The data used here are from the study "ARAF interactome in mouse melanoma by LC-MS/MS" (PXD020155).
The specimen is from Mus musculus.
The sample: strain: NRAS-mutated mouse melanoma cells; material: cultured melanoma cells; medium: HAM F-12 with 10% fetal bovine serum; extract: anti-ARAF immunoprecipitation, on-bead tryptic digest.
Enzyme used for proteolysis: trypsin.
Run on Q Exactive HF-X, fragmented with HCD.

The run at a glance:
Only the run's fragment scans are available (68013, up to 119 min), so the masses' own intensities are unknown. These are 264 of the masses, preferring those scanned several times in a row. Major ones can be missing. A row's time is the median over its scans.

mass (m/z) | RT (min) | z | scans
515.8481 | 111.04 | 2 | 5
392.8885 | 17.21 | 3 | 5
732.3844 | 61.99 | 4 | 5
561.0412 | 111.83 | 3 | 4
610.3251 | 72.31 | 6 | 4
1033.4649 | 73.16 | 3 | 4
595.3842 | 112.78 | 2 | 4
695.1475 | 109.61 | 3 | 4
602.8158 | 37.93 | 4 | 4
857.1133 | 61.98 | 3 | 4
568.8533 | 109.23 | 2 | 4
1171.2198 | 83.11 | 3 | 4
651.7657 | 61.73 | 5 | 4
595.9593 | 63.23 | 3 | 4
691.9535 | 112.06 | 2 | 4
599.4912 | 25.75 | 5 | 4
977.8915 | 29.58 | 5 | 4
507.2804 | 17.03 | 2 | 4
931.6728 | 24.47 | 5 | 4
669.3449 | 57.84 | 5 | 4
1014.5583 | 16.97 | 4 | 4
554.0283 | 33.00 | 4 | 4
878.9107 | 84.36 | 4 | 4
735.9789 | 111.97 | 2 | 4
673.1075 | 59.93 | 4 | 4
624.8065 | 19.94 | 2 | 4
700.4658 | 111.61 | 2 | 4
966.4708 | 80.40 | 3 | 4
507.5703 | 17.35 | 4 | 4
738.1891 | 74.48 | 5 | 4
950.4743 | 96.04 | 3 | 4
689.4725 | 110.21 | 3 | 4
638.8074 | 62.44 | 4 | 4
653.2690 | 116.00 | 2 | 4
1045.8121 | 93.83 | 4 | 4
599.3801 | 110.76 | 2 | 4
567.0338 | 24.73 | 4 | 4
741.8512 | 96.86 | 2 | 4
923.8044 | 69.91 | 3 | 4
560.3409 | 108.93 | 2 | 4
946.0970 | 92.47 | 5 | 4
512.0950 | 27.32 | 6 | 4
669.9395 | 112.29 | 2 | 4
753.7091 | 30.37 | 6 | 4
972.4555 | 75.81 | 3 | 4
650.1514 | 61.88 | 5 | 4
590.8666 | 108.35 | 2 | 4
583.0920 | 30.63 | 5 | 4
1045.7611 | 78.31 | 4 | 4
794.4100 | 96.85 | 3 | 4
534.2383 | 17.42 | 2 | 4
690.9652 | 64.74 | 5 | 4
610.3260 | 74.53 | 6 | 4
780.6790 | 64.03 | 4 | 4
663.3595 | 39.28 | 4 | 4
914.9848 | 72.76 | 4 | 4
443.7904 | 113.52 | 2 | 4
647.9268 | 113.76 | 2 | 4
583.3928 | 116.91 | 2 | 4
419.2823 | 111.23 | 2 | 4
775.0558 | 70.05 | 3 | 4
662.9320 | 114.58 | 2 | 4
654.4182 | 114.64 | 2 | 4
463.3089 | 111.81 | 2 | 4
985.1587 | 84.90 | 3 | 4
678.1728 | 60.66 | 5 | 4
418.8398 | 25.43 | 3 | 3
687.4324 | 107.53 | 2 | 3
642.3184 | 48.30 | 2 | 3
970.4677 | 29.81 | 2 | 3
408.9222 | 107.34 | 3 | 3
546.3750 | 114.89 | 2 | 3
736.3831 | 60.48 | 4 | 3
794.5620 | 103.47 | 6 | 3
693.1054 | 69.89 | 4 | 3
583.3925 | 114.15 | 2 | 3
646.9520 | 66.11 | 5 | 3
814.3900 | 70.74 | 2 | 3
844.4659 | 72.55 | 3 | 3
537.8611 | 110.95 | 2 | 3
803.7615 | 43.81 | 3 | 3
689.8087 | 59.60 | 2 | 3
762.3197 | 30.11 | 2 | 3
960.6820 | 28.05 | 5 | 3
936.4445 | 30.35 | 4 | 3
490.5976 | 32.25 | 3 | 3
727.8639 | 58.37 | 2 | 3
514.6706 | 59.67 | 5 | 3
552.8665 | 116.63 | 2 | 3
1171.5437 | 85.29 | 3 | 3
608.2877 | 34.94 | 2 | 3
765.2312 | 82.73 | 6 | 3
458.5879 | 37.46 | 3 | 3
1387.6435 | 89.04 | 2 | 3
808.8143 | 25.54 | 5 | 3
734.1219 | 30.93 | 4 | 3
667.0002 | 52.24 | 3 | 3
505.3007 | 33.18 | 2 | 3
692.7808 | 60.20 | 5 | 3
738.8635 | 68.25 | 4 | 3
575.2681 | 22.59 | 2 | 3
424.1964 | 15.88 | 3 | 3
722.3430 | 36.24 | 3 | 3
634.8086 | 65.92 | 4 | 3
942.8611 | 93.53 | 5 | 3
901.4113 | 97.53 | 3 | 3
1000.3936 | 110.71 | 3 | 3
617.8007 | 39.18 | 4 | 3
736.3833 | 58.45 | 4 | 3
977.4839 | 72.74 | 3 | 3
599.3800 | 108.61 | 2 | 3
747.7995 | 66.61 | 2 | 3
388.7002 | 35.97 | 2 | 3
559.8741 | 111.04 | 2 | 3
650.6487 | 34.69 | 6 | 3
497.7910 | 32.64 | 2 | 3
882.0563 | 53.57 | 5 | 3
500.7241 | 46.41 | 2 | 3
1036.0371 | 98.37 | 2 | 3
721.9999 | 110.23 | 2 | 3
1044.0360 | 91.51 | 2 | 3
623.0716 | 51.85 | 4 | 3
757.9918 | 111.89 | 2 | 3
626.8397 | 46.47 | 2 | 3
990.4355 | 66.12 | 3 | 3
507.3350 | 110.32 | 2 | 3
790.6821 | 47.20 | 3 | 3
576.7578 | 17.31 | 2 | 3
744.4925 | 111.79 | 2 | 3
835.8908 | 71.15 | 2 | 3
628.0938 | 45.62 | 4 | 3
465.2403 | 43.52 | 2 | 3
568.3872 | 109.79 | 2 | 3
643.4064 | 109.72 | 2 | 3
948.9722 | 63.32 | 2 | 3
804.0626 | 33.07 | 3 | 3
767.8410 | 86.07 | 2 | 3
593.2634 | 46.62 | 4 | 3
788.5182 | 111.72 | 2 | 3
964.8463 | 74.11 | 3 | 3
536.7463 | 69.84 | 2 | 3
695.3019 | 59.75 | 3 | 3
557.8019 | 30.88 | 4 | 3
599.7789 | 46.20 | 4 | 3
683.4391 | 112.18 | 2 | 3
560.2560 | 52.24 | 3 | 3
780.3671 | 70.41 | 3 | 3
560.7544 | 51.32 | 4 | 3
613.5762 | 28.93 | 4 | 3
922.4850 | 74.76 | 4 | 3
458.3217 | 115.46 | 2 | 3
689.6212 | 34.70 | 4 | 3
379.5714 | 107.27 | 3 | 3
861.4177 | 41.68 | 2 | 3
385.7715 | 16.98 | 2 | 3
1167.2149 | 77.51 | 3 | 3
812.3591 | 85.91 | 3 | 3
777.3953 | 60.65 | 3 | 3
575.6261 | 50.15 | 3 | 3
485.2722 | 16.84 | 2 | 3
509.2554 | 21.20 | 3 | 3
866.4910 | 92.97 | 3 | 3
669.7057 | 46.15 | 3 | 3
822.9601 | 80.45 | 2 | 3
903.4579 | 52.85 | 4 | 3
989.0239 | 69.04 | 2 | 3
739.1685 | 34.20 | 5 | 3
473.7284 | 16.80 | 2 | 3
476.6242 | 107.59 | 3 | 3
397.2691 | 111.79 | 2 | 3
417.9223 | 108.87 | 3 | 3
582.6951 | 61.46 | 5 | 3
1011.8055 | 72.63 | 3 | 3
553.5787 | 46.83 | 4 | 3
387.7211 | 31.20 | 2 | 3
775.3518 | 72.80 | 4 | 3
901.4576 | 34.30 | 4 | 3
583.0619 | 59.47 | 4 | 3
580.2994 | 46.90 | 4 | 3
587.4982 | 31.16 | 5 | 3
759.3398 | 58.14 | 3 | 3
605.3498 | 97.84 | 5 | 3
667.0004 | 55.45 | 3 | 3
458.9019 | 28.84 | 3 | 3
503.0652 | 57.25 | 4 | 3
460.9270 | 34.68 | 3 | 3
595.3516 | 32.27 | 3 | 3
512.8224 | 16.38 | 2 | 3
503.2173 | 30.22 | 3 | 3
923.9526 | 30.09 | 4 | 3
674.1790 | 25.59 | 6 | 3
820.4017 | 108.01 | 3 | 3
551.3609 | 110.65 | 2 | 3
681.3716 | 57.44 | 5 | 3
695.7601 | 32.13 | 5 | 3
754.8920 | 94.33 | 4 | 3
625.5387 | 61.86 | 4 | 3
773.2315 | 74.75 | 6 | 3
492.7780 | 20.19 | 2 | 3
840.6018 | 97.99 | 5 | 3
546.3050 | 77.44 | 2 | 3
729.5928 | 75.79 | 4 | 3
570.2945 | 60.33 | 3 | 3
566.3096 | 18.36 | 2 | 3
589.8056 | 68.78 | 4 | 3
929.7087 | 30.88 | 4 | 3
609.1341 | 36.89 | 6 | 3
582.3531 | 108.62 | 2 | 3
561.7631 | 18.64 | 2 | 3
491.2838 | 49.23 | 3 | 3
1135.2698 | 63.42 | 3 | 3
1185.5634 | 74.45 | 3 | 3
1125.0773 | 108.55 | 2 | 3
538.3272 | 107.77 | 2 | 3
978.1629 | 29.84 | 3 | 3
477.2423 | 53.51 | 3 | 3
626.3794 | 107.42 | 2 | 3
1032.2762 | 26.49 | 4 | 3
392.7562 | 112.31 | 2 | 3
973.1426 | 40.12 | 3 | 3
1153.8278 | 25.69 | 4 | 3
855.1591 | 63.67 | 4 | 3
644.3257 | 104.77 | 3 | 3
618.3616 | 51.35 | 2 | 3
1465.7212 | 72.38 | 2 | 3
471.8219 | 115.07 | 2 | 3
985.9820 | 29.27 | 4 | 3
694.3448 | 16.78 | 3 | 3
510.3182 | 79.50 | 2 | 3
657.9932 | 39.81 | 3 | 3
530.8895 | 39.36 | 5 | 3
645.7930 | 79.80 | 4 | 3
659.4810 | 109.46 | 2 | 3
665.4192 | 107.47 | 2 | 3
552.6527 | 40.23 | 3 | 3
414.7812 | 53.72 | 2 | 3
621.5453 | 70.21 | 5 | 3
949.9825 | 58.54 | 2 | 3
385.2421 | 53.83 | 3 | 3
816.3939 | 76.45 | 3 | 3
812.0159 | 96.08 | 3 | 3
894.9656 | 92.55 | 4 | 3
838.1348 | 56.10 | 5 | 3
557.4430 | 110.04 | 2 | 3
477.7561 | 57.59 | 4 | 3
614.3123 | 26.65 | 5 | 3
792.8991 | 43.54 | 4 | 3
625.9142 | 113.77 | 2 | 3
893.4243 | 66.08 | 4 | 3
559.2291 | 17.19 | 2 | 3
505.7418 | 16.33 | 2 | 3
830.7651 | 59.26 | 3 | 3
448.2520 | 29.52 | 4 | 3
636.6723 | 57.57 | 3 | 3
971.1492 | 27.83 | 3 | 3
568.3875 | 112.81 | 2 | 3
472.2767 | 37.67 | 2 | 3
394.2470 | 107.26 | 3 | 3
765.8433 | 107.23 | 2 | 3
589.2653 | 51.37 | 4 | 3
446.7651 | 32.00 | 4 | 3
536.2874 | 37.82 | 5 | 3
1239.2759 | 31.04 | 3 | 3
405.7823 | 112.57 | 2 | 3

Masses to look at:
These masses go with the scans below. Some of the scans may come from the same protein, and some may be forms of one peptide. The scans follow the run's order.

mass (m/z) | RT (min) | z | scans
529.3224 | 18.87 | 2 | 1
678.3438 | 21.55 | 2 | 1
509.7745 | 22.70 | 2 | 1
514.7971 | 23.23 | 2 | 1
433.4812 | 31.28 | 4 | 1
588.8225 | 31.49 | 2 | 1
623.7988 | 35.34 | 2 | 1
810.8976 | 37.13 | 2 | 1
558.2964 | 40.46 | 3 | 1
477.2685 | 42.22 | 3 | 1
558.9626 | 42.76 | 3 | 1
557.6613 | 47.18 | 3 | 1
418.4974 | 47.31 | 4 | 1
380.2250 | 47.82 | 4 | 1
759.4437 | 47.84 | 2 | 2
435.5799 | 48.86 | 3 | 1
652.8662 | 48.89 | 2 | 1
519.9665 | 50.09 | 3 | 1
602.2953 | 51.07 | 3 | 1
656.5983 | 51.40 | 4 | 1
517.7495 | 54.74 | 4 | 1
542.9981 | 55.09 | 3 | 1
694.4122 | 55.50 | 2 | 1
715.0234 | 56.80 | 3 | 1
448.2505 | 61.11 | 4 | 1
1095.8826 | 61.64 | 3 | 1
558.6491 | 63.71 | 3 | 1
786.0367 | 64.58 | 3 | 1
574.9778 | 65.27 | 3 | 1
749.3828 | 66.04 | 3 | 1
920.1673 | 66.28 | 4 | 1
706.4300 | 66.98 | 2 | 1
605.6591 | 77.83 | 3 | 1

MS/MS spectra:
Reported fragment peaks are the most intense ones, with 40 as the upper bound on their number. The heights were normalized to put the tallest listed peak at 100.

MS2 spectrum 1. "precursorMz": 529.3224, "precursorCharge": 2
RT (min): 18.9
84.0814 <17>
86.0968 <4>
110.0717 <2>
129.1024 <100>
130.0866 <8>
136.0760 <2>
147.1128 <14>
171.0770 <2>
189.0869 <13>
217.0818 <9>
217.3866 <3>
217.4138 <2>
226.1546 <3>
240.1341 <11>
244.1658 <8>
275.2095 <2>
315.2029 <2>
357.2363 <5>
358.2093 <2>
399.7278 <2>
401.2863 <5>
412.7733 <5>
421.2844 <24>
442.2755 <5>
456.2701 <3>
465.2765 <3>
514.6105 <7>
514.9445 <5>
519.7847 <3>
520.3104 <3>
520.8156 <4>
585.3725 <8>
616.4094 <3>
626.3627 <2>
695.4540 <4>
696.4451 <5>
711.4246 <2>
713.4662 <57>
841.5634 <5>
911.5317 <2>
Peak identities: K-NH3 immonium (84.0814); L/I immonium (86.0968); y1-H2O (129.1024); y1-NH3 (130.0866); y1 (147.1128); a2 (189.0869); b2 (217.0818); int. KP (226.1546); y6^2 (357.2363); b7^2 (399.7278); y7-NH3^2 (412.7733); y7^2 (421.2844); b8^2 (456.2701); precursor-H2O^2 (520.3104); precursor-NH3^2 (520.8156); y5 (616.4094); y6-H2O (695.4540); y6-NH3 (696.4451); y6 (713.4662); y7 (841.5634); b8 (911.5317)
Top hit: SEKPLRSIK [confident]

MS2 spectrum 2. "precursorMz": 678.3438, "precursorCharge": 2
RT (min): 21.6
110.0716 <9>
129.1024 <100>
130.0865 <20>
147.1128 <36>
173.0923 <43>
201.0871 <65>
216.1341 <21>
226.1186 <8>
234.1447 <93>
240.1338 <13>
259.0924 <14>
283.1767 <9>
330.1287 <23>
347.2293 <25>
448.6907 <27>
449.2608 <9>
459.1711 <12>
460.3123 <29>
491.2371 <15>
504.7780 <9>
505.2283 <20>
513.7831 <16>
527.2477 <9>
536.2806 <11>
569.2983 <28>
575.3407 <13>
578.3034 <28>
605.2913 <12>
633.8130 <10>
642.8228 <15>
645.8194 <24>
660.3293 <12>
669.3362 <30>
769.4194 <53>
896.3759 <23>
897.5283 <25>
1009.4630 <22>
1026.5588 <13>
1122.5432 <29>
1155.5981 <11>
Peak identities: H immonium (110.0716); y1-H2O (129.1024); y1-NH3 (130.0865); y1 (147.1128); a2 (173.0923); b2 (201.0871); y2-H2O (216.1341); y2 (234.1447); int. EE (259.0924); b3 (330.1287); y3 (347.2293); b8^2 (448.6907); y8^2 (449.2608); b4 (459.1711); y4 (460.3123); y9-H2O^2 (504.7780); b9^2 (505.2283); y9^2 (513.7831); y10-H2O^2 (569.2983); y5 (575.3407); y10^2 (578.3034); b11^2 (605.2913); y11^2 (642.8228); precursor-H2O^2 (669.3362); y7 (769.4194); b8 (896.3759); b9 (1009.4630); y9 (1026.5588); b10 (1122.5432); y10 (1155.5981)
Top hit: AEEEKGHDLLSK [confident]

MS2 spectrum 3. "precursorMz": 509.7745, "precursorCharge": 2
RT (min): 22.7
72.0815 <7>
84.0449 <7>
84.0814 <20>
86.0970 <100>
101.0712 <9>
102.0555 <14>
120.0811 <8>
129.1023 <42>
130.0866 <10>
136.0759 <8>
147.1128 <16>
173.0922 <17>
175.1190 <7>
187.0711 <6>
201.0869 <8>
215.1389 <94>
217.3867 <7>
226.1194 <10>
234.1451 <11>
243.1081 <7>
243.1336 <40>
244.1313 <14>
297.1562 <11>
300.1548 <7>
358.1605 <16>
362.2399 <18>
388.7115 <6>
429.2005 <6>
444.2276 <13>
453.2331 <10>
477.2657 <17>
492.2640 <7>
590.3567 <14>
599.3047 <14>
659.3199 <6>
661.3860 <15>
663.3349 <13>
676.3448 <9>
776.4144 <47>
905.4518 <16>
Peak identities: E-H2O immonium (84.0449); K-NH3 immonium (84.0814); L/I immonium (86.0970); E immonium (102.0555); y1-H2O (129.1023); y1-NH3 (130.0866); y1 (147.1128); int. DA (187.0711); a2 (215.1389); y2 (234.1451); b2 (243.1336); int. DK (244.1313); int. DAL (300.1548); b3 (358.1605); y3 (362.2399); y7^2 (388.7115); b4 (429.2005); y8-H2O^2 (444.2276); y8^2 (453.2331); y4 (477.2657); y5 (590.3567); y6 (661.3860); y7 (776.4144); y8 (905.4518)
Top hit: LEDALDKSK [confident]

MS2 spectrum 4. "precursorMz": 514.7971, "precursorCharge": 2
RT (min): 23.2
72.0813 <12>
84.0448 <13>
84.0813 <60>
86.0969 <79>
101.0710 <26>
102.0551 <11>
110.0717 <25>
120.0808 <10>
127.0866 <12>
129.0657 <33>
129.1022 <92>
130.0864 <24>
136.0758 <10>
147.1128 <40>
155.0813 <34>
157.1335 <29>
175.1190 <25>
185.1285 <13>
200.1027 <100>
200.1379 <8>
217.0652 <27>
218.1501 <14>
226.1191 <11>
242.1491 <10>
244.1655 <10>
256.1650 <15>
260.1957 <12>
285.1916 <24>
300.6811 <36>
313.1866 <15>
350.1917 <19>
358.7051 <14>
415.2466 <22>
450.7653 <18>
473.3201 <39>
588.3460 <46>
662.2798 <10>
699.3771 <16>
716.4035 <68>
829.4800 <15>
Peak identities: Q-NH3 immonium (84.0448); K-NH3 immonium (84.0813); L/I immonium (86.0969); a2 (101.0710); b2 (129.0657); y1-H2O (129.1022); y1-NH3 (130.0864); y1 (147.1128); int. AI-CO (157.1335); int. AI (185.1285); b3 (200.1027); int. IQ (242.1491); int. AAI (256.1650); y2 (260.1957); a4 (285.1916); b4 (313.1866); y6-NH3^2 (350.1917); y6^2 (358.7051); y7^2 (415.2466); y8^2 (450.7653); y4 (473.3201); y5 (588.3460); y6-NH3 (699.3771); y6 (716.4035); y7 (829.4800)
Top hit: GAAIQDGRLK [confident]

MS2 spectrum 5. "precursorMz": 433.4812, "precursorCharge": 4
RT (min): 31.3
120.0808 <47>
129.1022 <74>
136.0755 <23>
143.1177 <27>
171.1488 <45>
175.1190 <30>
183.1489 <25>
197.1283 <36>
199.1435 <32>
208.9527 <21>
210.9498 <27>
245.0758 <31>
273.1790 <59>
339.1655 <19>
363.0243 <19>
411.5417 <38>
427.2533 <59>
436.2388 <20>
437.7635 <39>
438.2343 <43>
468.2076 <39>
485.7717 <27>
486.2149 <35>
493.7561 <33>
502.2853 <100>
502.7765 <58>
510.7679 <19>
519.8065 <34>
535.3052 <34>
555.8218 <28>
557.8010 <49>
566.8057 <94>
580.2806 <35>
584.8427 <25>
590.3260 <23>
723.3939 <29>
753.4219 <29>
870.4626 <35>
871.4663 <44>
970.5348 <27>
Peak identities: y1-H2O (129.1022); b3-H2O (339.1655); y7^2 (437.7635); b4-H2O (468.2076); b4 (486.2149); y8^2 (502.2853); y9-H2O^2 (557.8010); y9^2 (566.8057)
Top hit: QIDELEETNRSLRK [probable]

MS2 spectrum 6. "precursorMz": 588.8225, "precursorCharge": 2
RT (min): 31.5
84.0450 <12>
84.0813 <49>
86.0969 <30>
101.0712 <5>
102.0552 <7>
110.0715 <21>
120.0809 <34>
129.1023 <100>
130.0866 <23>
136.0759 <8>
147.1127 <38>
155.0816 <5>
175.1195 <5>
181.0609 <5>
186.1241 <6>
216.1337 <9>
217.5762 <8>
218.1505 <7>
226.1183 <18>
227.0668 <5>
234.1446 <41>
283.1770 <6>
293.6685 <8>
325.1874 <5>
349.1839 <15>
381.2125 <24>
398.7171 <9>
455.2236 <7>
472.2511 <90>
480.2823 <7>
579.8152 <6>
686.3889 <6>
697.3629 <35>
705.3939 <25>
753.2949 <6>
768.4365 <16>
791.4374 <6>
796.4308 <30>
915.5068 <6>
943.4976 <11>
Peak identities: Q-NH3 immonium (84.0450); K-NH3 immonium (84.0813); L/I immonium (86.0969); Q immonium (101.0712); F immonium (120.0809); y1-H2O (129.1023); y1-NH3 (130.0866); y1 (147.1127); y2-H2O (216.1337); int. PQ (226.1183); y2 (234.1446); int. PQV (325.1874); b6^2 (349.1839); y3 (381.2125); b7^2 (398.7171); b4-NH3 (455.2236); b4 (472.2511); y4 (480.2823); precursor-H2O^2 (579.8152); b6 (697.3629); y6 (705.3939); a7 (768.4365); b7 (796.4308); a8 (915.5068); b8 (943.4976)
Top hit: RISDPQVFSK [confident]

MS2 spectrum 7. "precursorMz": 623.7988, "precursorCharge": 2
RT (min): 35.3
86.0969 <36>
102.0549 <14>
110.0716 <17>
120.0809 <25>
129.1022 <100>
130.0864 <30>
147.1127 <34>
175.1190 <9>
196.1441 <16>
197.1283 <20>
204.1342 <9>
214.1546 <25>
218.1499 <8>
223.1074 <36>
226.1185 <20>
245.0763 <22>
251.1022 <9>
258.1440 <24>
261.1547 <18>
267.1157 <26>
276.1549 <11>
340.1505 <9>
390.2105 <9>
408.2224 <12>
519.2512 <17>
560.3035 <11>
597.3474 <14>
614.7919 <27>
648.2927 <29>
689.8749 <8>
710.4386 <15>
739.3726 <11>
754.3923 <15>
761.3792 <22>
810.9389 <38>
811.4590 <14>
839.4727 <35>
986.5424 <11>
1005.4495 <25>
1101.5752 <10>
Peak identities: L/I immonium (86.0969); E immonium (102.0549); y1 (175.1190); a2 (214.1546); b3-NH3 (340.1505); y3 (390.2105); y4 (519.2512); precursor-H2O^2 (614.7919); y5 (648.2927); y6 (761.3792); y8 (1005.4495)
Top hit: QIDELEETNR [confident]
Looks chimeric with: RQLQAIEFNK (2+), giving y1 (147.1127); y2 (261.1547); y3 (408.2224); b5 (597.3474); b7 (839.4727); b8 (986.5424)

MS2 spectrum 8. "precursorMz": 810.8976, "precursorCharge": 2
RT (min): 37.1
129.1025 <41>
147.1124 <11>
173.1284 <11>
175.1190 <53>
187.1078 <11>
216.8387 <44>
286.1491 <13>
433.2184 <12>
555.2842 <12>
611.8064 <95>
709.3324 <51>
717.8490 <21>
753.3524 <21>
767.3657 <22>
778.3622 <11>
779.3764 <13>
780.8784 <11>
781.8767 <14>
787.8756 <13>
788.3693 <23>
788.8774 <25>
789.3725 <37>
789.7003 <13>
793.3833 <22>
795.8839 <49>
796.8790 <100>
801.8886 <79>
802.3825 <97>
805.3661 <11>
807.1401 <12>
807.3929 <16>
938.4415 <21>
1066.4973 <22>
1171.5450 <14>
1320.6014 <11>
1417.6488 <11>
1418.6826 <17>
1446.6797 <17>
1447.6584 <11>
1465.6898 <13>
Peak identities: y1 (175.1190); b2 (187.1078); y2-NH3 (286.1491); y3-NH3 (433.2184); b5 (555.2842); y9^2 (611.8064); y11-NH3^2 (709.3324); y11^2 (717.8490); b7-NH3 (753.3524); precursor-H2O^2 (801.8886); precursor-NH3^2 (802.3825); y7 (938.4415); y8 (1066.4973); b10 (1171.5450); y10-NH3 (1320.6014); y11-NH3 (1417.6488); a12 (1418.6826); b12 (1446.6797)
Top hit: VSPDRQSSWQFQR [confident]

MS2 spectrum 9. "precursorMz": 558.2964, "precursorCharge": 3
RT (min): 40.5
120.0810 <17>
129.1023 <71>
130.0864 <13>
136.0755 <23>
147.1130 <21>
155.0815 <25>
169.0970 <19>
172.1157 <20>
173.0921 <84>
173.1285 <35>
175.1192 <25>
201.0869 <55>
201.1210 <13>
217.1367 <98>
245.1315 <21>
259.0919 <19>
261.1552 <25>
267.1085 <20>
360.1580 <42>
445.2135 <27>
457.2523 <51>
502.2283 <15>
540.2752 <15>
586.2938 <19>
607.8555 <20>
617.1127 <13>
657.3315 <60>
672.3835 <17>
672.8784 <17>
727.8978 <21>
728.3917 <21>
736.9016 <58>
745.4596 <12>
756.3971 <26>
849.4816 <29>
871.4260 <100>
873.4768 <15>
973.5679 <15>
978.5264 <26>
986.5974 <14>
Peak identities: y1-H2O (129.1023); y1-NH3 (130.0864); y1 (147.1130); a2 (173.0921); b2 (201.0869); y2 (261.1552); y10^2 (607.8555); y11^2 (672.3835); y12-H2O^2 (727.8978); y12-NH3^2 (728.3917); y12^2 (736.9016); y6 (745.4596); y8 (973.5679)
Top hit: AEEELQDIKDKINK [confident]

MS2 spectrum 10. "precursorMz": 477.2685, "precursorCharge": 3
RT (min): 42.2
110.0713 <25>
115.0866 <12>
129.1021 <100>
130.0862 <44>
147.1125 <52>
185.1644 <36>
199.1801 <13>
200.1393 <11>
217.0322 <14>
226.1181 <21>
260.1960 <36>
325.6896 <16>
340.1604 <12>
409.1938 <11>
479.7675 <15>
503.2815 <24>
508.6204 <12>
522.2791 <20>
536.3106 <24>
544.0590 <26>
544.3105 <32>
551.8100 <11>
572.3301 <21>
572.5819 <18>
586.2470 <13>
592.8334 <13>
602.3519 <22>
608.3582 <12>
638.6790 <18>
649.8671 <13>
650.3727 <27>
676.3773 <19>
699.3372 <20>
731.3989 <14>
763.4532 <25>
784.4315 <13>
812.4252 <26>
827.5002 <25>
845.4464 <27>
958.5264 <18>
Peak identities: y1-H2O (129.1021); y1-NH3 (130.0862); y1 (147.1125); y2 (260.1960); y4 (503.2815); y5 (602.3519); y6 (731.3989)
Top hit: IKELSQEVENLK [probable]

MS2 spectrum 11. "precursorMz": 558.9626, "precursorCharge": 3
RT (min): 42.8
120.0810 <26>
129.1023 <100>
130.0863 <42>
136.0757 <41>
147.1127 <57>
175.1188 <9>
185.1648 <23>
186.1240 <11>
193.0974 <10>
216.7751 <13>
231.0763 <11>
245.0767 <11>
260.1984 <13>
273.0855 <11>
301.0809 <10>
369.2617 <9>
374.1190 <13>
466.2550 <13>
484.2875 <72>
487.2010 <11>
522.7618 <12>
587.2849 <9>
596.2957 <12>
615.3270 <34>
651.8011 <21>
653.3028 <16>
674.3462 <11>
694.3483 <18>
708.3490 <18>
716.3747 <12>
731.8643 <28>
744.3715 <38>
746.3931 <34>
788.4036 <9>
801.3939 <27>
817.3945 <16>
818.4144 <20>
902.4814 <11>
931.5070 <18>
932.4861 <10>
Peak identities: b2-NH3^2 (120.0810); y1-H2O (129.1023); y1-NH3 (130.0863); y1 (147.1127); int. GK (186.1240); int. DE (245.0767); y2 (260.1984); b3 (369.2617); int. DEE (374.1190); y8^2 (466.2550); b4 (484.2875); int. DEEL (487.2010); b9^2 (522.7618); b10^2 (587.2849); y10^2 (596.2957); b5 (615.3270); b11^2 (651.8011); b12^2 (708.3490); a6 (716.3747); b6 (744.3715); y6 (746.3931); b7 (801.3939); y8 (931.5070)
Top hit: RVLDMEGKDEELIK [confident]

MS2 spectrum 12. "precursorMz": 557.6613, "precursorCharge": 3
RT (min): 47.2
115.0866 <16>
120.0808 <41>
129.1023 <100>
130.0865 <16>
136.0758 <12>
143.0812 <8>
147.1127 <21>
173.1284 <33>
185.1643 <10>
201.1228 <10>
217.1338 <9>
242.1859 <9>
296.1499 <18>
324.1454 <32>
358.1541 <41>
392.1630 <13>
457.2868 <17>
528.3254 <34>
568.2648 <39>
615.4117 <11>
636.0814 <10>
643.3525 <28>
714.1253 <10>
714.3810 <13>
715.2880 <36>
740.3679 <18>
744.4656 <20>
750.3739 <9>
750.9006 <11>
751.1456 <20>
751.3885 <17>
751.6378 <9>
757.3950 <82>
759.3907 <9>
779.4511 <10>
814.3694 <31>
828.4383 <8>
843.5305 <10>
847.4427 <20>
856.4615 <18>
Relative to scan 10, the neutral mass is about 241.18 Da heavier. Recurring here: that scan's y1. Shifted by that mass: scan 10's y4 to 744.4656 (y6 here), y5 to 843.5305 (y7 here).
Peak identities: y1-H2O (129.1023); y1-NH3 (130.0865); y1 (147.1127); b2 (242.1859); y5 (615.4117); y6 (744.4656); y13^2 (779.4511); b7 (828.4383); y7 (843.5305)
Top hit: IKELSQEVENLKLK [probable]
Looks chimeric with: HWPFM[+15.9949]VVNDAGRPK (3+), giving b2 (324.1454); y4 (457.2868); y5 (528.3254); b4 (568.2648); y6 (643.3525); y7 (757.3950); b6 (814.3694); y8 (856.4615)

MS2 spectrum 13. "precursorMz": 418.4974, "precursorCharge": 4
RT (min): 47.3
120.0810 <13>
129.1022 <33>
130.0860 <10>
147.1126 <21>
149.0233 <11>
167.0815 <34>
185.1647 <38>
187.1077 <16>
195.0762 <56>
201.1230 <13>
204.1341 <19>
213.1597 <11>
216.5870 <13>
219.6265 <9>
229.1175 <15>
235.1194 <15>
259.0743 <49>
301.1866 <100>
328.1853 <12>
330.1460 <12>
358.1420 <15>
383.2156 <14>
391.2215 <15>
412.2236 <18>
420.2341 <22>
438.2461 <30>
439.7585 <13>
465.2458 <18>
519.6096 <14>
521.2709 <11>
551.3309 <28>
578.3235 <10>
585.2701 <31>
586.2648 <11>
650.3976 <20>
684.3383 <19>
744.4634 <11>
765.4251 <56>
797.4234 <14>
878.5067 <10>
Peak identities: y1-H2O (129.1022); y1-NH3 (130.0860); y1 (147.1126); y6 (744.4634)
Top hit: IKELSQEVENLKLK [possible]
Looks chimeric with: QM[+15.9949]VIDVLHPGK (3+), giving y2 (204.1341); y3 (301.1866); y4 (438.2461); y5 (551.3309); y6 (650.3976); y7 (765.4251); y8 (878.5067)

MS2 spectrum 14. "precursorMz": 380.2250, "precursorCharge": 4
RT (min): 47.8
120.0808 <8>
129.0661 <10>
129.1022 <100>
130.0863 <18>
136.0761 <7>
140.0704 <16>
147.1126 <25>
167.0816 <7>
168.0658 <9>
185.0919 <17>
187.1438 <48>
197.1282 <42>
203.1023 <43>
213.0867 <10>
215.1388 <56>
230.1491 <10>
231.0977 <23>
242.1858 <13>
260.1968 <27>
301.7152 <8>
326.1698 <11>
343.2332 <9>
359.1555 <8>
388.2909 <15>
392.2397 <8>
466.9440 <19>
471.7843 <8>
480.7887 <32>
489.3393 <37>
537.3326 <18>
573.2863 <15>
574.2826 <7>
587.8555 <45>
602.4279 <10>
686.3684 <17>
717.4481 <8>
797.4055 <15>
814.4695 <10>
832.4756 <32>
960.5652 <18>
Peak identities: y1-H2O (129.1022); y1-NH3 (130.0863); y1 (147.1126); int. IT-CO (187.1438); int. IT-H2O (197.1282); a2 (203.1023); b2-H2O (213.0867); int. IT (215.1388); int. TK (230.1491); b2 (231.0977); y2-H2O (242.1858); y2 (260.1968); y5^2 (301.7152); b3-H2O (326.1698); int. TLK (343.2332); int. KDD (359.1555); y3 (388.2909); y10^3 (392.2397); y8-H2O^2 (471.7843); y8^2 (480.7887); y4 (489.3393); y9^2 (537.3326); y10^2 (587.8555); y5 (602.4279); y6 (717.4481); y7-H2O (814.4695); y7 (832.4756); y8 (960.5652)
Top hit: TEITLKDDLTKLK [confident]

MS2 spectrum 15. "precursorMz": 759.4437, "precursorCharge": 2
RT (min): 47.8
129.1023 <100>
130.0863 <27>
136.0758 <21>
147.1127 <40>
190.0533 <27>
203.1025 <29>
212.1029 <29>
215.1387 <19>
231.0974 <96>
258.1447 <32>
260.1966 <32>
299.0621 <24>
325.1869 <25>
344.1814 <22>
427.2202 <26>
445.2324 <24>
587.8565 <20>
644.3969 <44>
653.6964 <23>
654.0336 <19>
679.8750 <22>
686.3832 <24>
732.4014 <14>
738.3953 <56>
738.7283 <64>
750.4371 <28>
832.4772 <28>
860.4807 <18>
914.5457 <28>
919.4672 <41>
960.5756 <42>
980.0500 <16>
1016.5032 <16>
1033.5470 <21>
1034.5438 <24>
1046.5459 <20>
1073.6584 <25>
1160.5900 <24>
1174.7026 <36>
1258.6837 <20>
Same neutral mass as scan 14, at another charge and at about the same time. The peaks in common include scan 14's b2, y1, y2, y7, y8 and y10^2.
Peak identities: y1-H2O (129.1023); y1-NH3 (130.0863); y1 (147.1127); a2 (203.1025); int. IT (215.1387); b2 (231.0974); y2 (260.1966); b3 (344.1814); b4-H2O (427.2202); b4 (445.2324); y10^2 (587.8565); y11^2 (644.3969); b12^2 (686.3832); precursor-H2O^2 (750.4371); y7 (832.4772); y8 (960.5756); y9 (1073.6584); y10 (1174.7026); b11 (1258.6837)
Top hit: TEITLKDDLTKLK [confident]

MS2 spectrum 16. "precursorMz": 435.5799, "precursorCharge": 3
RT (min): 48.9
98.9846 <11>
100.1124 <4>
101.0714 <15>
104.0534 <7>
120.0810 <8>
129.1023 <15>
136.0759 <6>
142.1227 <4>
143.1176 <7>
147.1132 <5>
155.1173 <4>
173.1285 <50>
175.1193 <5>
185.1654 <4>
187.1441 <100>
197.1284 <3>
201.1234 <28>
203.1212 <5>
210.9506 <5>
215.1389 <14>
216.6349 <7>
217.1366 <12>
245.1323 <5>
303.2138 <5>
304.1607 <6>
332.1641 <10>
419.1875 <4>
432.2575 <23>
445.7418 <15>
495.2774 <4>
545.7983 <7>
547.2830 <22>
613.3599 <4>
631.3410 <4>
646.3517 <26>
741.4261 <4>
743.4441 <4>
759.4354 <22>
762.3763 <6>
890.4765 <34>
Peak identities: M immonium (104.0534); y1-H2O (129.1023); y1 (147.1132); int. TV-CO (173.1285); a2 (187.1441); b2-H2O (197.1284); int. TV (201.1234); b2 (215.1389); y3^2 (216.6349); int. ML-CO (217.1366); int. ML (245.1323); y2 (303.2138); int. TVM (332.1641); y3 (432.2575); y7^2 (445.7418); y8^2 (495.2774); y9^2 (545.7983); y4 (547.2830); y5 (646.3517); y6-H2O (741.4261); y6 (759.4354); y7 (890.4765)
Top hit: TLTVMLVDERK [confident]

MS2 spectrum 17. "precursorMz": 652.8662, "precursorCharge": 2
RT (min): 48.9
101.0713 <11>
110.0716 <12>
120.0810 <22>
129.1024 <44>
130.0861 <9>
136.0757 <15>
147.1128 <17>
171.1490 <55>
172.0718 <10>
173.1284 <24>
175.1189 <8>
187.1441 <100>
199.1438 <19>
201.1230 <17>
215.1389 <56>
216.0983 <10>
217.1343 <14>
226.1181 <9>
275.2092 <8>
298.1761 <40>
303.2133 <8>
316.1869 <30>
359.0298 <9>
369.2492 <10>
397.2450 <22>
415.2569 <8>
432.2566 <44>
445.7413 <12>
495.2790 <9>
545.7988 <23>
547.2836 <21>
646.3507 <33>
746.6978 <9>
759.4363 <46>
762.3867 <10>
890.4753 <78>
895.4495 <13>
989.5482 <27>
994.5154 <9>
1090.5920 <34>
Same neutral mass as scan 16, at another charge and at about the same time. The peaks in common include that scan's y3, y4, y5, y6, y7, y7^2, y8^2 and y9^2.
Peak identities: y1-H2O (129.1024); y1-NH3 (130.0861); y1 (147.1128); int. TV-CO (173.1284); a2 (187.1441); int. TV (201.1230); b2 (215.1389); b3-H2O (298.1761); y2 (303.2133); b3 (316.1869); b4-H2O (397.2450); b4 (415.2569); y3 (432.2566); y7^2 (445.7413); y8^2 (495.2790); y9^2 (545.7988); y4 (547.2836); y5 (646.3507); y6 (759.4363); y7 (890.4753); y8 (989.5482); y9 (1090.5920)
Top hit: TLTVMLVDERK [confident]

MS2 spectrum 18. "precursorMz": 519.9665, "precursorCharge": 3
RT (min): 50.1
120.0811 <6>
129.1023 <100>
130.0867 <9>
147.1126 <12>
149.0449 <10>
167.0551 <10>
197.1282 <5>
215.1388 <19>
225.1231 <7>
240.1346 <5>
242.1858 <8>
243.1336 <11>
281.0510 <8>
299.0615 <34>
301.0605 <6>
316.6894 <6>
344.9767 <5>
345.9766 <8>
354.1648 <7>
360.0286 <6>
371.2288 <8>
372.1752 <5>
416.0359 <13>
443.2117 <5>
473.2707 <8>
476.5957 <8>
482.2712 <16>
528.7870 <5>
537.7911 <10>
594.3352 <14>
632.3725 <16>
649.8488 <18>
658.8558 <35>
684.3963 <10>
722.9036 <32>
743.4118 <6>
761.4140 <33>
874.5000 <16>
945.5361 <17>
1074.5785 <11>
Peak identities: y1-H2O (129.1023); y1-NH3 (130.0867); y1 (147.1126); int. EL-CO (215.1388); int. EL-H2O (225.1231); b2 (242.1858); int. EL (243.1336); y5^2 (316.6894); int. ELE-H2O (354.1648); b3 (371.2288); int. ELE (372.1752); int. ELEA (443.2117); y8^2 (473.2707); y12^3 (482.2712); y9-H2O^2 (528.7870); y9^2 (537.7911); y10^2 (594.3352); y5 (632.3725); y11-H2O^2 (649.8488); y11^2 (658.8558); b6 (684.3963); y12^2 (722.9036); y6 (761.4140); y7 (874.5000); y8 (945.5361); y9 (1074.5785)
Top hit: IKELEAIESRLEK [confident]

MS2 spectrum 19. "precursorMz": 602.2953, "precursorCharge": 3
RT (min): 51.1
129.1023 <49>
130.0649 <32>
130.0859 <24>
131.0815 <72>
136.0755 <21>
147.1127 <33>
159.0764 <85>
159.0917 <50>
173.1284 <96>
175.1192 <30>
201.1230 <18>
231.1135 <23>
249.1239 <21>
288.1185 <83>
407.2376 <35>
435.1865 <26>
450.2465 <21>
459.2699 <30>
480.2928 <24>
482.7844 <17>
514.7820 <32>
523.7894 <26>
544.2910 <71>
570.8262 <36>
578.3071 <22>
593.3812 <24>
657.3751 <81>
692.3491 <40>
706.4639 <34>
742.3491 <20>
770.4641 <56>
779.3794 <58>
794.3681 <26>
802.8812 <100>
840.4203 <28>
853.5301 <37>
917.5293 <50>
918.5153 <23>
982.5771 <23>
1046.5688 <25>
Peak identities: W immonium (159.0917); a2 (173.1284); y1 (175.1192); b2 (201.1230); y3 (450.2465); y4 (578.3071); y5 (692.3491); y6 (779.3794); y13-NH3^2 (794.3681); y13^2 (802.8812); b8 (840.4203)
Top hit: SLPRDPSSWSNQFQR [confident]

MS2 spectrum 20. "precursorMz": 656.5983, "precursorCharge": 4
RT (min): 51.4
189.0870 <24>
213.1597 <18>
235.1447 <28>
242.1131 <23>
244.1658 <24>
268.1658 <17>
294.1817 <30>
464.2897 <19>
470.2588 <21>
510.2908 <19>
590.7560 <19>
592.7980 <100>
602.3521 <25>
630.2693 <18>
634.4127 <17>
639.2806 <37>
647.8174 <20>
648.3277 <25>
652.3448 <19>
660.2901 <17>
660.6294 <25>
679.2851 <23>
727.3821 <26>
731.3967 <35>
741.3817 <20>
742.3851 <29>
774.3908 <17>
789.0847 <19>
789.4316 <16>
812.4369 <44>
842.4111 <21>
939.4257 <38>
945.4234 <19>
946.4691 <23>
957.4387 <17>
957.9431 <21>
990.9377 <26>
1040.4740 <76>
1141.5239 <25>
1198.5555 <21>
Peak identities: b2 (189.0870); b3-H2O (242.1131); y5 (602.3521); precursor-NH3^4 (652.3448); y18^3 (727.3821); y6 (731.3967); b14-NH3^2 (774.3908); y21^3 (812.4369)
Top hit: STAALHQENNKIKELSQEVENLK [possible]

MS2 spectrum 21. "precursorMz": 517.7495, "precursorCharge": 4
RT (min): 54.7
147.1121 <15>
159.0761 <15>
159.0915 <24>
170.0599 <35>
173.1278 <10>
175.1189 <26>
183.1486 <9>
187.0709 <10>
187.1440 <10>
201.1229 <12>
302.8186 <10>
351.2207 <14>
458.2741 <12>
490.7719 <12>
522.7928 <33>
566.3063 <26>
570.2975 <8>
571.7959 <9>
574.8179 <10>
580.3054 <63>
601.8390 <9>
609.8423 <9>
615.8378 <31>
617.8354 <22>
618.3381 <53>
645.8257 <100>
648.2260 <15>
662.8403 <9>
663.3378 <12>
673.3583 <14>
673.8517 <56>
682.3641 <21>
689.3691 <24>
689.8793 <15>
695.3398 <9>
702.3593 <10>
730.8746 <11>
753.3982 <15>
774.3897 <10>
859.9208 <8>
Peak identities: a2 (159.0761); y1 (175.1189); b2 (187.0709); y5^2 (351.2207); y7^2 (458.2741); y8^2 (522.7928); y9-NH3^2 (571.7959); y9^2 (580.3054); y10^2 (645.8257); b7-NH3 (648.2260); y11^2 (702.3593); y12^2 (730.8746); y13^2 (774.3897); y15^2 (859.9208)
Top hit: GEYGNSGIMDEVDELRKR [confident]

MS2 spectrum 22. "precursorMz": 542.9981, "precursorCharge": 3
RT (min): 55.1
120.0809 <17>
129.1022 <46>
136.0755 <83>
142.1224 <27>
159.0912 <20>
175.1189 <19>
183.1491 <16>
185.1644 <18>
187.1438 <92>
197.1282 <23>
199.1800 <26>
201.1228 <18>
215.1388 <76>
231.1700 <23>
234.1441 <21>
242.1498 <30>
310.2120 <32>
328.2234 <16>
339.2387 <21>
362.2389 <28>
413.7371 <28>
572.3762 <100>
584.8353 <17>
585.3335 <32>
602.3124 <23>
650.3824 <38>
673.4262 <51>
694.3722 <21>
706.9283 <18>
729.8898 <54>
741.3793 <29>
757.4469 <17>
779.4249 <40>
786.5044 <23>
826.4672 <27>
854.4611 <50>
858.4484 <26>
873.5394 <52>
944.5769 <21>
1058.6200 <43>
Peak identities: y1-H2O (129.1022); a2 (187.1438); b2-H2O (197.1282); int. SI (201.1228); b2 (215.1388); y2 (234.1441); int. LQ (242.1498); b3-H2O (310.2120); b3 (328.2234); int. PIK (339.2387); y3 (362.2389); y5 (572.3762); y11-H2O^2 (584.8353); y11-NH3^2 (585.3335); y12^2 (650.3824); y6 (673.4262); y13^2 (706.9283); y14^2 (757.4469); y7 (786.5044); y8 (873.5394); y9 (944.5769); y10 (1058.6200)
Top hit: ITILQNASITPIKSK [confident]

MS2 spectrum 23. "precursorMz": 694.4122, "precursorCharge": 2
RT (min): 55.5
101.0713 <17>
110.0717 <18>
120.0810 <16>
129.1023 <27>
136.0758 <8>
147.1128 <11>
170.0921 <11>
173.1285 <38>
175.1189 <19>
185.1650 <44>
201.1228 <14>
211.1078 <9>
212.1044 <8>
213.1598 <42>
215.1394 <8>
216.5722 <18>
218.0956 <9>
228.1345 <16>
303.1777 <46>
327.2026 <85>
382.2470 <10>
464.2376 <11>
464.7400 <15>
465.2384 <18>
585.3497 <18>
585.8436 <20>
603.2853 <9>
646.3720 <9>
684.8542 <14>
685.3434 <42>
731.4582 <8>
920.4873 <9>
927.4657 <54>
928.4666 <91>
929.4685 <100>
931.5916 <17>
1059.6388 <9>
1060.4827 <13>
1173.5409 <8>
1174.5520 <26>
Peak identities: Q immonium (101.0713); y1-H2O (129.1023); y1 (147.1128); a2 (173.1285); b2 (201.1228); y10-H2O^2 (585.3497); y10-NH3^2 (585.8436); y6 (731.4582); y8 (931.5916); y9 (1059.6388)
Top hit: SLQQTVELLTKK [probable]

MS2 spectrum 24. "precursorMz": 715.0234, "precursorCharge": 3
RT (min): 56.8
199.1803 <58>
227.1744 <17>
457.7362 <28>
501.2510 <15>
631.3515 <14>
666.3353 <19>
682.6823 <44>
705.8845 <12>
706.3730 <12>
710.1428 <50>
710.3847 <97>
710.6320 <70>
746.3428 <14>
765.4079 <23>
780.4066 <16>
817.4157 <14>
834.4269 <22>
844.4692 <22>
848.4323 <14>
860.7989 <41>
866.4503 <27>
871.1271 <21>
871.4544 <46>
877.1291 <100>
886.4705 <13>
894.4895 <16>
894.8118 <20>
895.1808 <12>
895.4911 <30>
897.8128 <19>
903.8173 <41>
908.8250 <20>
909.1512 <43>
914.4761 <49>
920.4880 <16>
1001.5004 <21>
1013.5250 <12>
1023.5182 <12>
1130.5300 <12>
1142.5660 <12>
Peak identities: y9^2 (457.7362); y10^2 (501.2510); y6 (631.3515); b6 (666.3353); b7 (765.4079); y8 (817.4157); y16^2 (848.4323); b8 (866.4503); y9 (914.4761); y10 (1001.5004); b9 (1013.5250); y11 (1130.5300); b10 (1142.5660)
Top hit: SRGFAFVTFESPADAKDAAR [probable]

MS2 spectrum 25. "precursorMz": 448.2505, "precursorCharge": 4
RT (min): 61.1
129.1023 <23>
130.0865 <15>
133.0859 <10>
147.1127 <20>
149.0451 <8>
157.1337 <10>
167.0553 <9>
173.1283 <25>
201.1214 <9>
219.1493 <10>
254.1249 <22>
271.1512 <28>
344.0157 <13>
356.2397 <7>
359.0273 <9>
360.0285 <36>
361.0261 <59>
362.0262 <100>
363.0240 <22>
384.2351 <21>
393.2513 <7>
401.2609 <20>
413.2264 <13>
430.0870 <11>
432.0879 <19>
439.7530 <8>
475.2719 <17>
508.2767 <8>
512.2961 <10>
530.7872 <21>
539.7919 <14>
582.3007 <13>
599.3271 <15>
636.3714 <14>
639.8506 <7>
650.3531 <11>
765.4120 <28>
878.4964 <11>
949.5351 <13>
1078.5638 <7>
Peak identities: y1-H2O (129.1023); y1-NH3 (130.0865); y1 (147.1127); int. SL-CO (173.1283); int. SL (201.1214); b2-NH3 (254.1249); b2 (271.1512); a3 (356.2397); b3 (384.2351); y3 (393.2513); y7^2 (439.7530); y8^2 (475.2719); y4 (508.2767); b4 (512.2961); y9-H2O^2 (530.7872); y9^2 (539.7919); b5-NH3 (582.3007); b5 (599.3271); y5 (636.3714); y11^2 (639.8506); y6 (765.4120); y7 (878.4964); y8 (949.5351)
Top hit: NRLQSLEAIEKDFVK [confident]

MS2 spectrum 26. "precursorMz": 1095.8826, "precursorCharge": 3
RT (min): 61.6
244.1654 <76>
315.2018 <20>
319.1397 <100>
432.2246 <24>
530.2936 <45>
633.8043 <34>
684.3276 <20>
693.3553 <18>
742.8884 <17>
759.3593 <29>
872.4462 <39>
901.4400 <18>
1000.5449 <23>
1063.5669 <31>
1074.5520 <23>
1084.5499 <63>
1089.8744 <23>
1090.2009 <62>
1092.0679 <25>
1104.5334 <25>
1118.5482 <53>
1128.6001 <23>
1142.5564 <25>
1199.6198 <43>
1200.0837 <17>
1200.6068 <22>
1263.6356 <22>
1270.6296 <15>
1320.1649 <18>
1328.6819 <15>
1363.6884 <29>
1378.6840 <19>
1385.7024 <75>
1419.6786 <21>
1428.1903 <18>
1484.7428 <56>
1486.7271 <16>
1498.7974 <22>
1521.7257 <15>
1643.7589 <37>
Peak identities: y2 (244.1654); y3 (315.2018); b3 (319.1397); b4 (432.2246); y5 (530.2936); y13^2 (693.3553); y14^2 (742.8884); y7 (759.3593); y8 (872.4462); b17^2 (901.4400); y9 (1000.5449); y21^2 (1084.5499); precursor-H2O^3 (1089.8744); precursor-NH3^3 (1090.2009); b10 (1118.5482); y10 (1128.6001); y24^2 (1263.6356); y25^2 (1320.1649); y12 (1328.6819); y26^2 (1363.6884); b26^2 (1378.6840); y13 (1385.7024)
Top hit: NGFIQSLKDDPSQSANVVGEAQKLNDSQAPK [likely]

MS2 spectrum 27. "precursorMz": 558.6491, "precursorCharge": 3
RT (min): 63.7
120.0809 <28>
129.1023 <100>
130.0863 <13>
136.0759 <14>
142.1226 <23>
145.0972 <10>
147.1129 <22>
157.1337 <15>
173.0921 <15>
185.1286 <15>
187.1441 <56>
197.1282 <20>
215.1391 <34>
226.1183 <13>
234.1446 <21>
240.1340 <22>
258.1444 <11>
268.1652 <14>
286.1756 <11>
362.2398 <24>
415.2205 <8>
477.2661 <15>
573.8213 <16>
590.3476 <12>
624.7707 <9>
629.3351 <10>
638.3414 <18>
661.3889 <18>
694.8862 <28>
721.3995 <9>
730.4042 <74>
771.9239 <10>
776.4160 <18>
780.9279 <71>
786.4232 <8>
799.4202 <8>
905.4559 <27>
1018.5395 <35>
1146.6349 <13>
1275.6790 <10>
Compared with scan 3, this peptide measures about 655.39 Da heavier. Recurring here: that scan's y1, y2, y3, y4, y5, y6, y7 and y8. Shifted by that mass, divided by the ion's charge: scan 3's y8^2 to 780.9279 (y14^2 here).
Peak identities: y1-H2O (129.1023); y1-NH3 (130.0863); int. TA-CO (145.0972); y1 (147.1129); int. AL-CO (157.1337); int. TA (173.0921); int. AL (185.1286); a2 (187.1441); b2-H2O (197.1282); b2 (215.1391); y2 (234.1446); int. EK-H2O (240.1340); int. EK (258.1444); b3-H2O (268.1652); b3 (286.1756); y3 (362.2398); int. TALE (415.2205); y4 (477.2661); y10^2 (573.8213); y5 (590.3476); y11-H2O^2 (629.3351); y11^2 (638.3414); y6 (661.3889); y12^2 (694.8862); y13-H2O^2 (721.3995); y13^2 (730.4042); y14-H2O^2 (771.9239); y7 (776.4160); y14^2 (780.9279); y8 (905.4559); y9 (1018.5395); y10 (1146.6349); y11 (1275.6790)
Top hit: ITALEKLEDALDKSK [confident]

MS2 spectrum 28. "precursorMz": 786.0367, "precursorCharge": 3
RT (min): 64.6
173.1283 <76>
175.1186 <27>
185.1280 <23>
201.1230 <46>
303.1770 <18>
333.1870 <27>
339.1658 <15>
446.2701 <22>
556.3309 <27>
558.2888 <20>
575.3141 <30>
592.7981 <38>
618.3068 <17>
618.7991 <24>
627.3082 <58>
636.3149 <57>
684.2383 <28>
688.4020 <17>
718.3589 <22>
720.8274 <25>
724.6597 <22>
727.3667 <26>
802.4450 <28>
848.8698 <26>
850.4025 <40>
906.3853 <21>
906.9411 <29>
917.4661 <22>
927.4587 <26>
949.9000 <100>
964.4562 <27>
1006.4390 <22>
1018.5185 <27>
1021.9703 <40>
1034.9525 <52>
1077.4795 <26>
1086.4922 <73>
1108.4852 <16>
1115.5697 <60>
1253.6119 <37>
Peak identities: y1 (175.1186); b2 (185.1280); y11^2 (720.8274); y17^3 (724.6597); y13^2 (850.4025); y14^2 (906.9411); y15^2 (964.4562); y16^2 (1021.9703); y17-H2O^2 (1077.4795); y17^2 (1086.4922)
Top hit: AIEDDLMKTEDEYETLERR [probable]

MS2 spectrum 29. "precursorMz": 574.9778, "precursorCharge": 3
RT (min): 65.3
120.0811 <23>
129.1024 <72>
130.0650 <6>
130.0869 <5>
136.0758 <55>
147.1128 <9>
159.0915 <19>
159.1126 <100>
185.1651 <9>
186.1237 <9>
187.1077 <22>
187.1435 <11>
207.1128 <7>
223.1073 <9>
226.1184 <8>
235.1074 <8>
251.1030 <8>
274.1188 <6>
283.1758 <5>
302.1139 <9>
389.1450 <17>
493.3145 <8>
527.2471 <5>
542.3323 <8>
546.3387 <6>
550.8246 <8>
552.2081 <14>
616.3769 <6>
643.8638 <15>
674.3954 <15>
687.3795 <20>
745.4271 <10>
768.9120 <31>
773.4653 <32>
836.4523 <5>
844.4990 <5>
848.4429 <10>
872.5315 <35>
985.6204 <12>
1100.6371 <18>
Peak identities: y1-H2O (129.1024); y1-NH3 (130.0869); Y immonium (136.0758); y1 (147.1128); W immonium (159.0915); a2 (159.1126); b2 (187.1077); int. YS-CO (223.1073); int. YS (251.1030); int. SW (274.1188); int. WD (302.1139); int. SWD (389.1450); y9^2 (493.3145); y5 (546.3387); y10^2 (550.8246); int. YSWD (552.2081); y11^2 (643.8638); y6 (674.3954); y12^2 (687.3795); y13^2 (768.9120); y7 (773.4653); y8 (872.5315); y9 (985.6204); y10 (1100.6371)
Top hit: SVYSWDIVVQRVGSK [confident]

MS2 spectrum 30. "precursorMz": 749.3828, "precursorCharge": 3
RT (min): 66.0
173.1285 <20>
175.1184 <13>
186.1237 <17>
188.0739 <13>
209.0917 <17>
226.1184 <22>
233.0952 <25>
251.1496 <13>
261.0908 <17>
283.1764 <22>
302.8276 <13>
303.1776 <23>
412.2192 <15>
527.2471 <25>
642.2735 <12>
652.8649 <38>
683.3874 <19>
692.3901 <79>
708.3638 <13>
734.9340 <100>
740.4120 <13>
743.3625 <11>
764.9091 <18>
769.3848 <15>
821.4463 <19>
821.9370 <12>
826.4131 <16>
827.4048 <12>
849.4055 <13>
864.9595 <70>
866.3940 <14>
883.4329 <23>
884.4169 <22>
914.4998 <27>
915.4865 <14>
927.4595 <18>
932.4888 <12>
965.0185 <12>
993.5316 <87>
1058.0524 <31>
Peak identities: y1 (175.1184); a2 (233.0952); b2 (261.0908); y11^2 (708.3638); y12^2 (764.9091); y13^2 (821.4463); y14^2 (864.9595); y15^2 (914.4998); y16^2 (965.0185); y17^2 (993.5316); y18^2 (1058.0524)
Top hit: MEGTVSLLVFRQEEAFHPR [confident]

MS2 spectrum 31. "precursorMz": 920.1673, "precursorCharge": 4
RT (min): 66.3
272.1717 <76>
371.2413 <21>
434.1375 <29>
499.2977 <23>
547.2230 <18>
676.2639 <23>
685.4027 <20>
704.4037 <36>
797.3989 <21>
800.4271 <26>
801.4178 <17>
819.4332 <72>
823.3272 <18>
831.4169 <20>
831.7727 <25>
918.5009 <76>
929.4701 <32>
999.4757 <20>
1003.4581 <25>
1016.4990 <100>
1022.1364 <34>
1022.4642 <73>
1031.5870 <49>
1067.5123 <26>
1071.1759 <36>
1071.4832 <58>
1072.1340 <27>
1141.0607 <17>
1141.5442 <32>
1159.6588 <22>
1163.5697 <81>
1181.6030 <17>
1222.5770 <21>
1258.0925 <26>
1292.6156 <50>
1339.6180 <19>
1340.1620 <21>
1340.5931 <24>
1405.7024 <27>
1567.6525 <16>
Peak identities: y6 (704.4037); y7-H2O (801.4178); y7 (819.4332); y8 (918.5009); y27^3 (1022.1364); y27^3+i (1022.4642); y9 (1031.5870); y18^2 (1067.5123); y28^3 (1071.1759); y19^2 (1141.0607); y10 (1159.6588); y20^2 (1222.5770); y21^2 (1258.0925); y22^2 (1339.6180)
Top hit: YSSQFGGGSQYAYFHEEDETSFQLVDTARTQK as its M+1 isotope [probable]

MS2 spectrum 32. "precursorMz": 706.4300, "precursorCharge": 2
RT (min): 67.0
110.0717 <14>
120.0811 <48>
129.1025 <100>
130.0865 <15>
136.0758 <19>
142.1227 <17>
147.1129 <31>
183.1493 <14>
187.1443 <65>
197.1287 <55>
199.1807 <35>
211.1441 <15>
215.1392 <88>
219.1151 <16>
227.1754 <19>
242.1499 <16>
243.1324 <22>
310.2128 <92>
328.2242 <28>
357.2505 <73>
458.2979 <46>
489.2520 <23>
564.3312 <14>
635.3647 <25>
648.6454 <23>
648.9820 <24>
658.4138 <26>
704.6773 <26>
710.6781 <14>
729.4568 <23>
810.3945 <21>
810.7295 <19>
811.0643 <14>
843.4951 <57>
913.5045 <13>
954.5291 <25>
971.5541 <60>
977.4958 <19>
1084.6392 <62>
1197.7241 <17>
Compared with scan 22, this peptide measures about 215.13 Da lighter. Shared peaks include that scan's b2 and b3. Moved by the same mass: scan 22's y3 to 147.1129 (y1 here), y5 to 357.2505 (y3 here), y6 to 458.2979 (y4 here), y8 to 658.4138 (y6 here), y9 to 729.4568 (y7 here).
Peak identities: y1-H2O (129.1025); y1-NH3 (130.0865); y1 (147.1129); int. PI-CO (183.1493); a2 (187.1443); b2-H2O (197.1287); int. IL-CO (199.1807); int. PI (211.1441); b2 (215.1392); int. IL (227.1754); int. LQ (242.1499); b3-H2O (310.2128); b3 (328.2242); y3 (357.2505); y4 (458.2979); y6 (658.4138); y7 (729.4568); y8 (843.4951); y9-NH3 (954.5291); y9 (971.5541); y10 (1084.6392); y11 (1197.7241)
Top hit: ITILQNASITPIK [confident]

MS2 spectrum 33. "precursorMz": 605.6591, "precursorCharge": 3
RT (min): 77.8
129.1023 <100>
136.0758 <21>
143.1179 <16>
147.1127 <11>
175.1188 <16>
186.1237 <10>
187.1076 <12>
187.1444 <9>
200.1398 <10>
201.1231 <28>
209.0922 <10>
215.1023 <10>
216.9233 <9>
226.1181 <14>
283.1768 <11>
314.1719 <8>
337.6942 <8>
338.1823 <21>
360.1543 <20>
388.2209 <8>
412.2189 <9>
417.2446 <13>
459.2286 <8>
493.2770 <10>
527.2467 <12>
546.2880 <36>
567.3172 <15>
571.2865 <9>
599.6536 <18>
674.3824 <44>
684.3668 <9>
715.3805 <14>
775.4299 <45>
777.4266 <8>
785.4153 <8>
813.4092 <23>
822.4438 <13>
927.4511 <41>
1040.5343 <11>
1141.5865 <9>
Peak identities: y1 (175.1188); a2 (201.1231); y5^2 (337.6942); y6^2 (388.2209); y3 (417.2446); y4 (546.2880); y14^3 (567.3172); b5 (571.2865); precursor-H2O^3 (599.6536); y5 (674.3824); b6 (684.3668); y6 (775.4299); y13-NH3^2 (785.4153); b7 (813.4092); b8 (927.4511); b9 (1040.5343); b10 (1141.5865)
Top hit: DLGREIENLTKELER [confident]

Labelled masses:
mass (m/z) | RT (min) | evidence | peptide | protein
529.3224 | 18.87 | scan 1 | SEKPLRSIK | Eif3d
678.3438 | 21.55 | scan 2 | AEEEKGHDLLSK | Filip1l
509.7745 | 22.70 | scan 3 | LEDALDKSK | Filip1l
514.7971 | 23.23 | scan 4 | GAAIQDGRLK | Pard3
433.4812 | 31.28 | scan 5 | QIDELEETNRSLRK | Filip1l
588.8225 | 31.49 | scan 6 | RISDPQVFSK | Filip1l
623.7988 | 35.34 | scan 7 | QIDELEETNR | Filip1l
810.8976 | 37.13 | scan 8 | VSPDRQSSWQFQR | Filip1l
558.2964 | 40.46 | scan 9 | AEEELQDIKDKINK | Filip1l
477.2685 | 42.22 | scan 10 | IKELSQEVENLK | Filip1l
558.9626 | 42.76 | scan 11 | RVLDMEGKDEELIK | Filip1l
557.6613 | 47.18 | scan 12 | IKELSQEVENLKLK | Filip1l
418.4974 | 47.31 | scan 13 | IKELSQEVENLKLK (uncertain) | Filip1l, if the peptide is right
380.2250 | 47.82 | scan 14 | TEITLKDDLTKLK | Filip1l
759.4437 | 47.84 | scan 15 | TEITLKDDLTKLK | Filip1l
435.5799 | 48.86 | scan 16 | TLTVMLVDERK | Filip1l
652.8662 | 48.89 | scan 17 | TLTVMLVDERK | Filip1l
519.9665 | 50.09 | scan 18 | IKELEAIESRLEK | Filip1l
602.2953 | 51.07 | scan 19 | SLPRDPSSWSNQFQR | Pard3
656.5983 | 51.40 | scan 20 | STAALHQENNKIKELSQEVENLK (uncertain) | Filip1l, if the peptide is right
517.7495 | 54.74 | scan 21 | GEYGNSGIMDEVDELRKR | Filip1l
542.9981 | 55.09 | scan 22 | ITILQNASITPIKSK | Filip1l
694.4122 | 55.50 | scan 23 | SLQQTVELLTKK | Med20
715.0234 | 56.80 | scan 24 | SRGFAFVTFESPADAKDAAR | Rbmxl1 (or a close relative)
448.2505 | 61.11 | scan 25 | NRLQSLEAIEKDFVK | Filip1l
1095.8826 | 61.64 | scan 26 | NGFIQSLKDDPSQSANVVGEAQKLNDSQAPK (uncertain) | -
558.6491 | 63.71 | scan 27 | ITALEKLEDALDKSK | Filip1l
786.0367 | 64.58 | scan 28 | AIEDDLMKTEDEYETLERR | Filip1l
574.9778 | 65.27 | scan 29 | SVYSWDIVVQRVGSK | Eif3d
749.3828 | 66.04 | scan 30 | MEGTVSLLVFRQEEAFHPR | Pard3
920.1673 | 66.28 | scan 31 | YSSQFGGGSQYAYFHEEDETSFQLVDTARTQK as its M+1 isotope | Eif3d
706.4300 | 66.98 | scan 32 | ITILQNASITPIK | Filip1l
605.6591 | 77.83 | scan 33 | DLGREIENLTKELER | Filip1l

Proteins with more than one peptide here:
- Scans 1, 29 and 31: 3 peptides of Eukaryotic translation initiation factor 3 subunit D (Eif3d, O70194). These scans cover residues 59-90, 213-221 and 261-275 of its 548 residues.
- Scans 2, 3, 5, 6, 7, 8, 9, 10, 11, 12, 14, 15, 16, 17, 18, 21, 22, 25, 27, 28, 32 and 33: 20 peptides of Filamin A-interacting protein 1-like (Filip1l, Q6P6L0). These scans cover residues 331-389, 422-436, 467-503, 571-582, 588-602, 623-636, 642-660, 757-771, 787-796, 944-958 and 1032-1044 of its 1131 residues. Scans 13 and 20 may belong here too.
- Scans 4, 19 and 30: 3 peptides of Partitioning defective 3 homolog (Pard3, Q99NH2). These scans cover residues 201-215, 497-506 and 536-554 of its 1333 residues.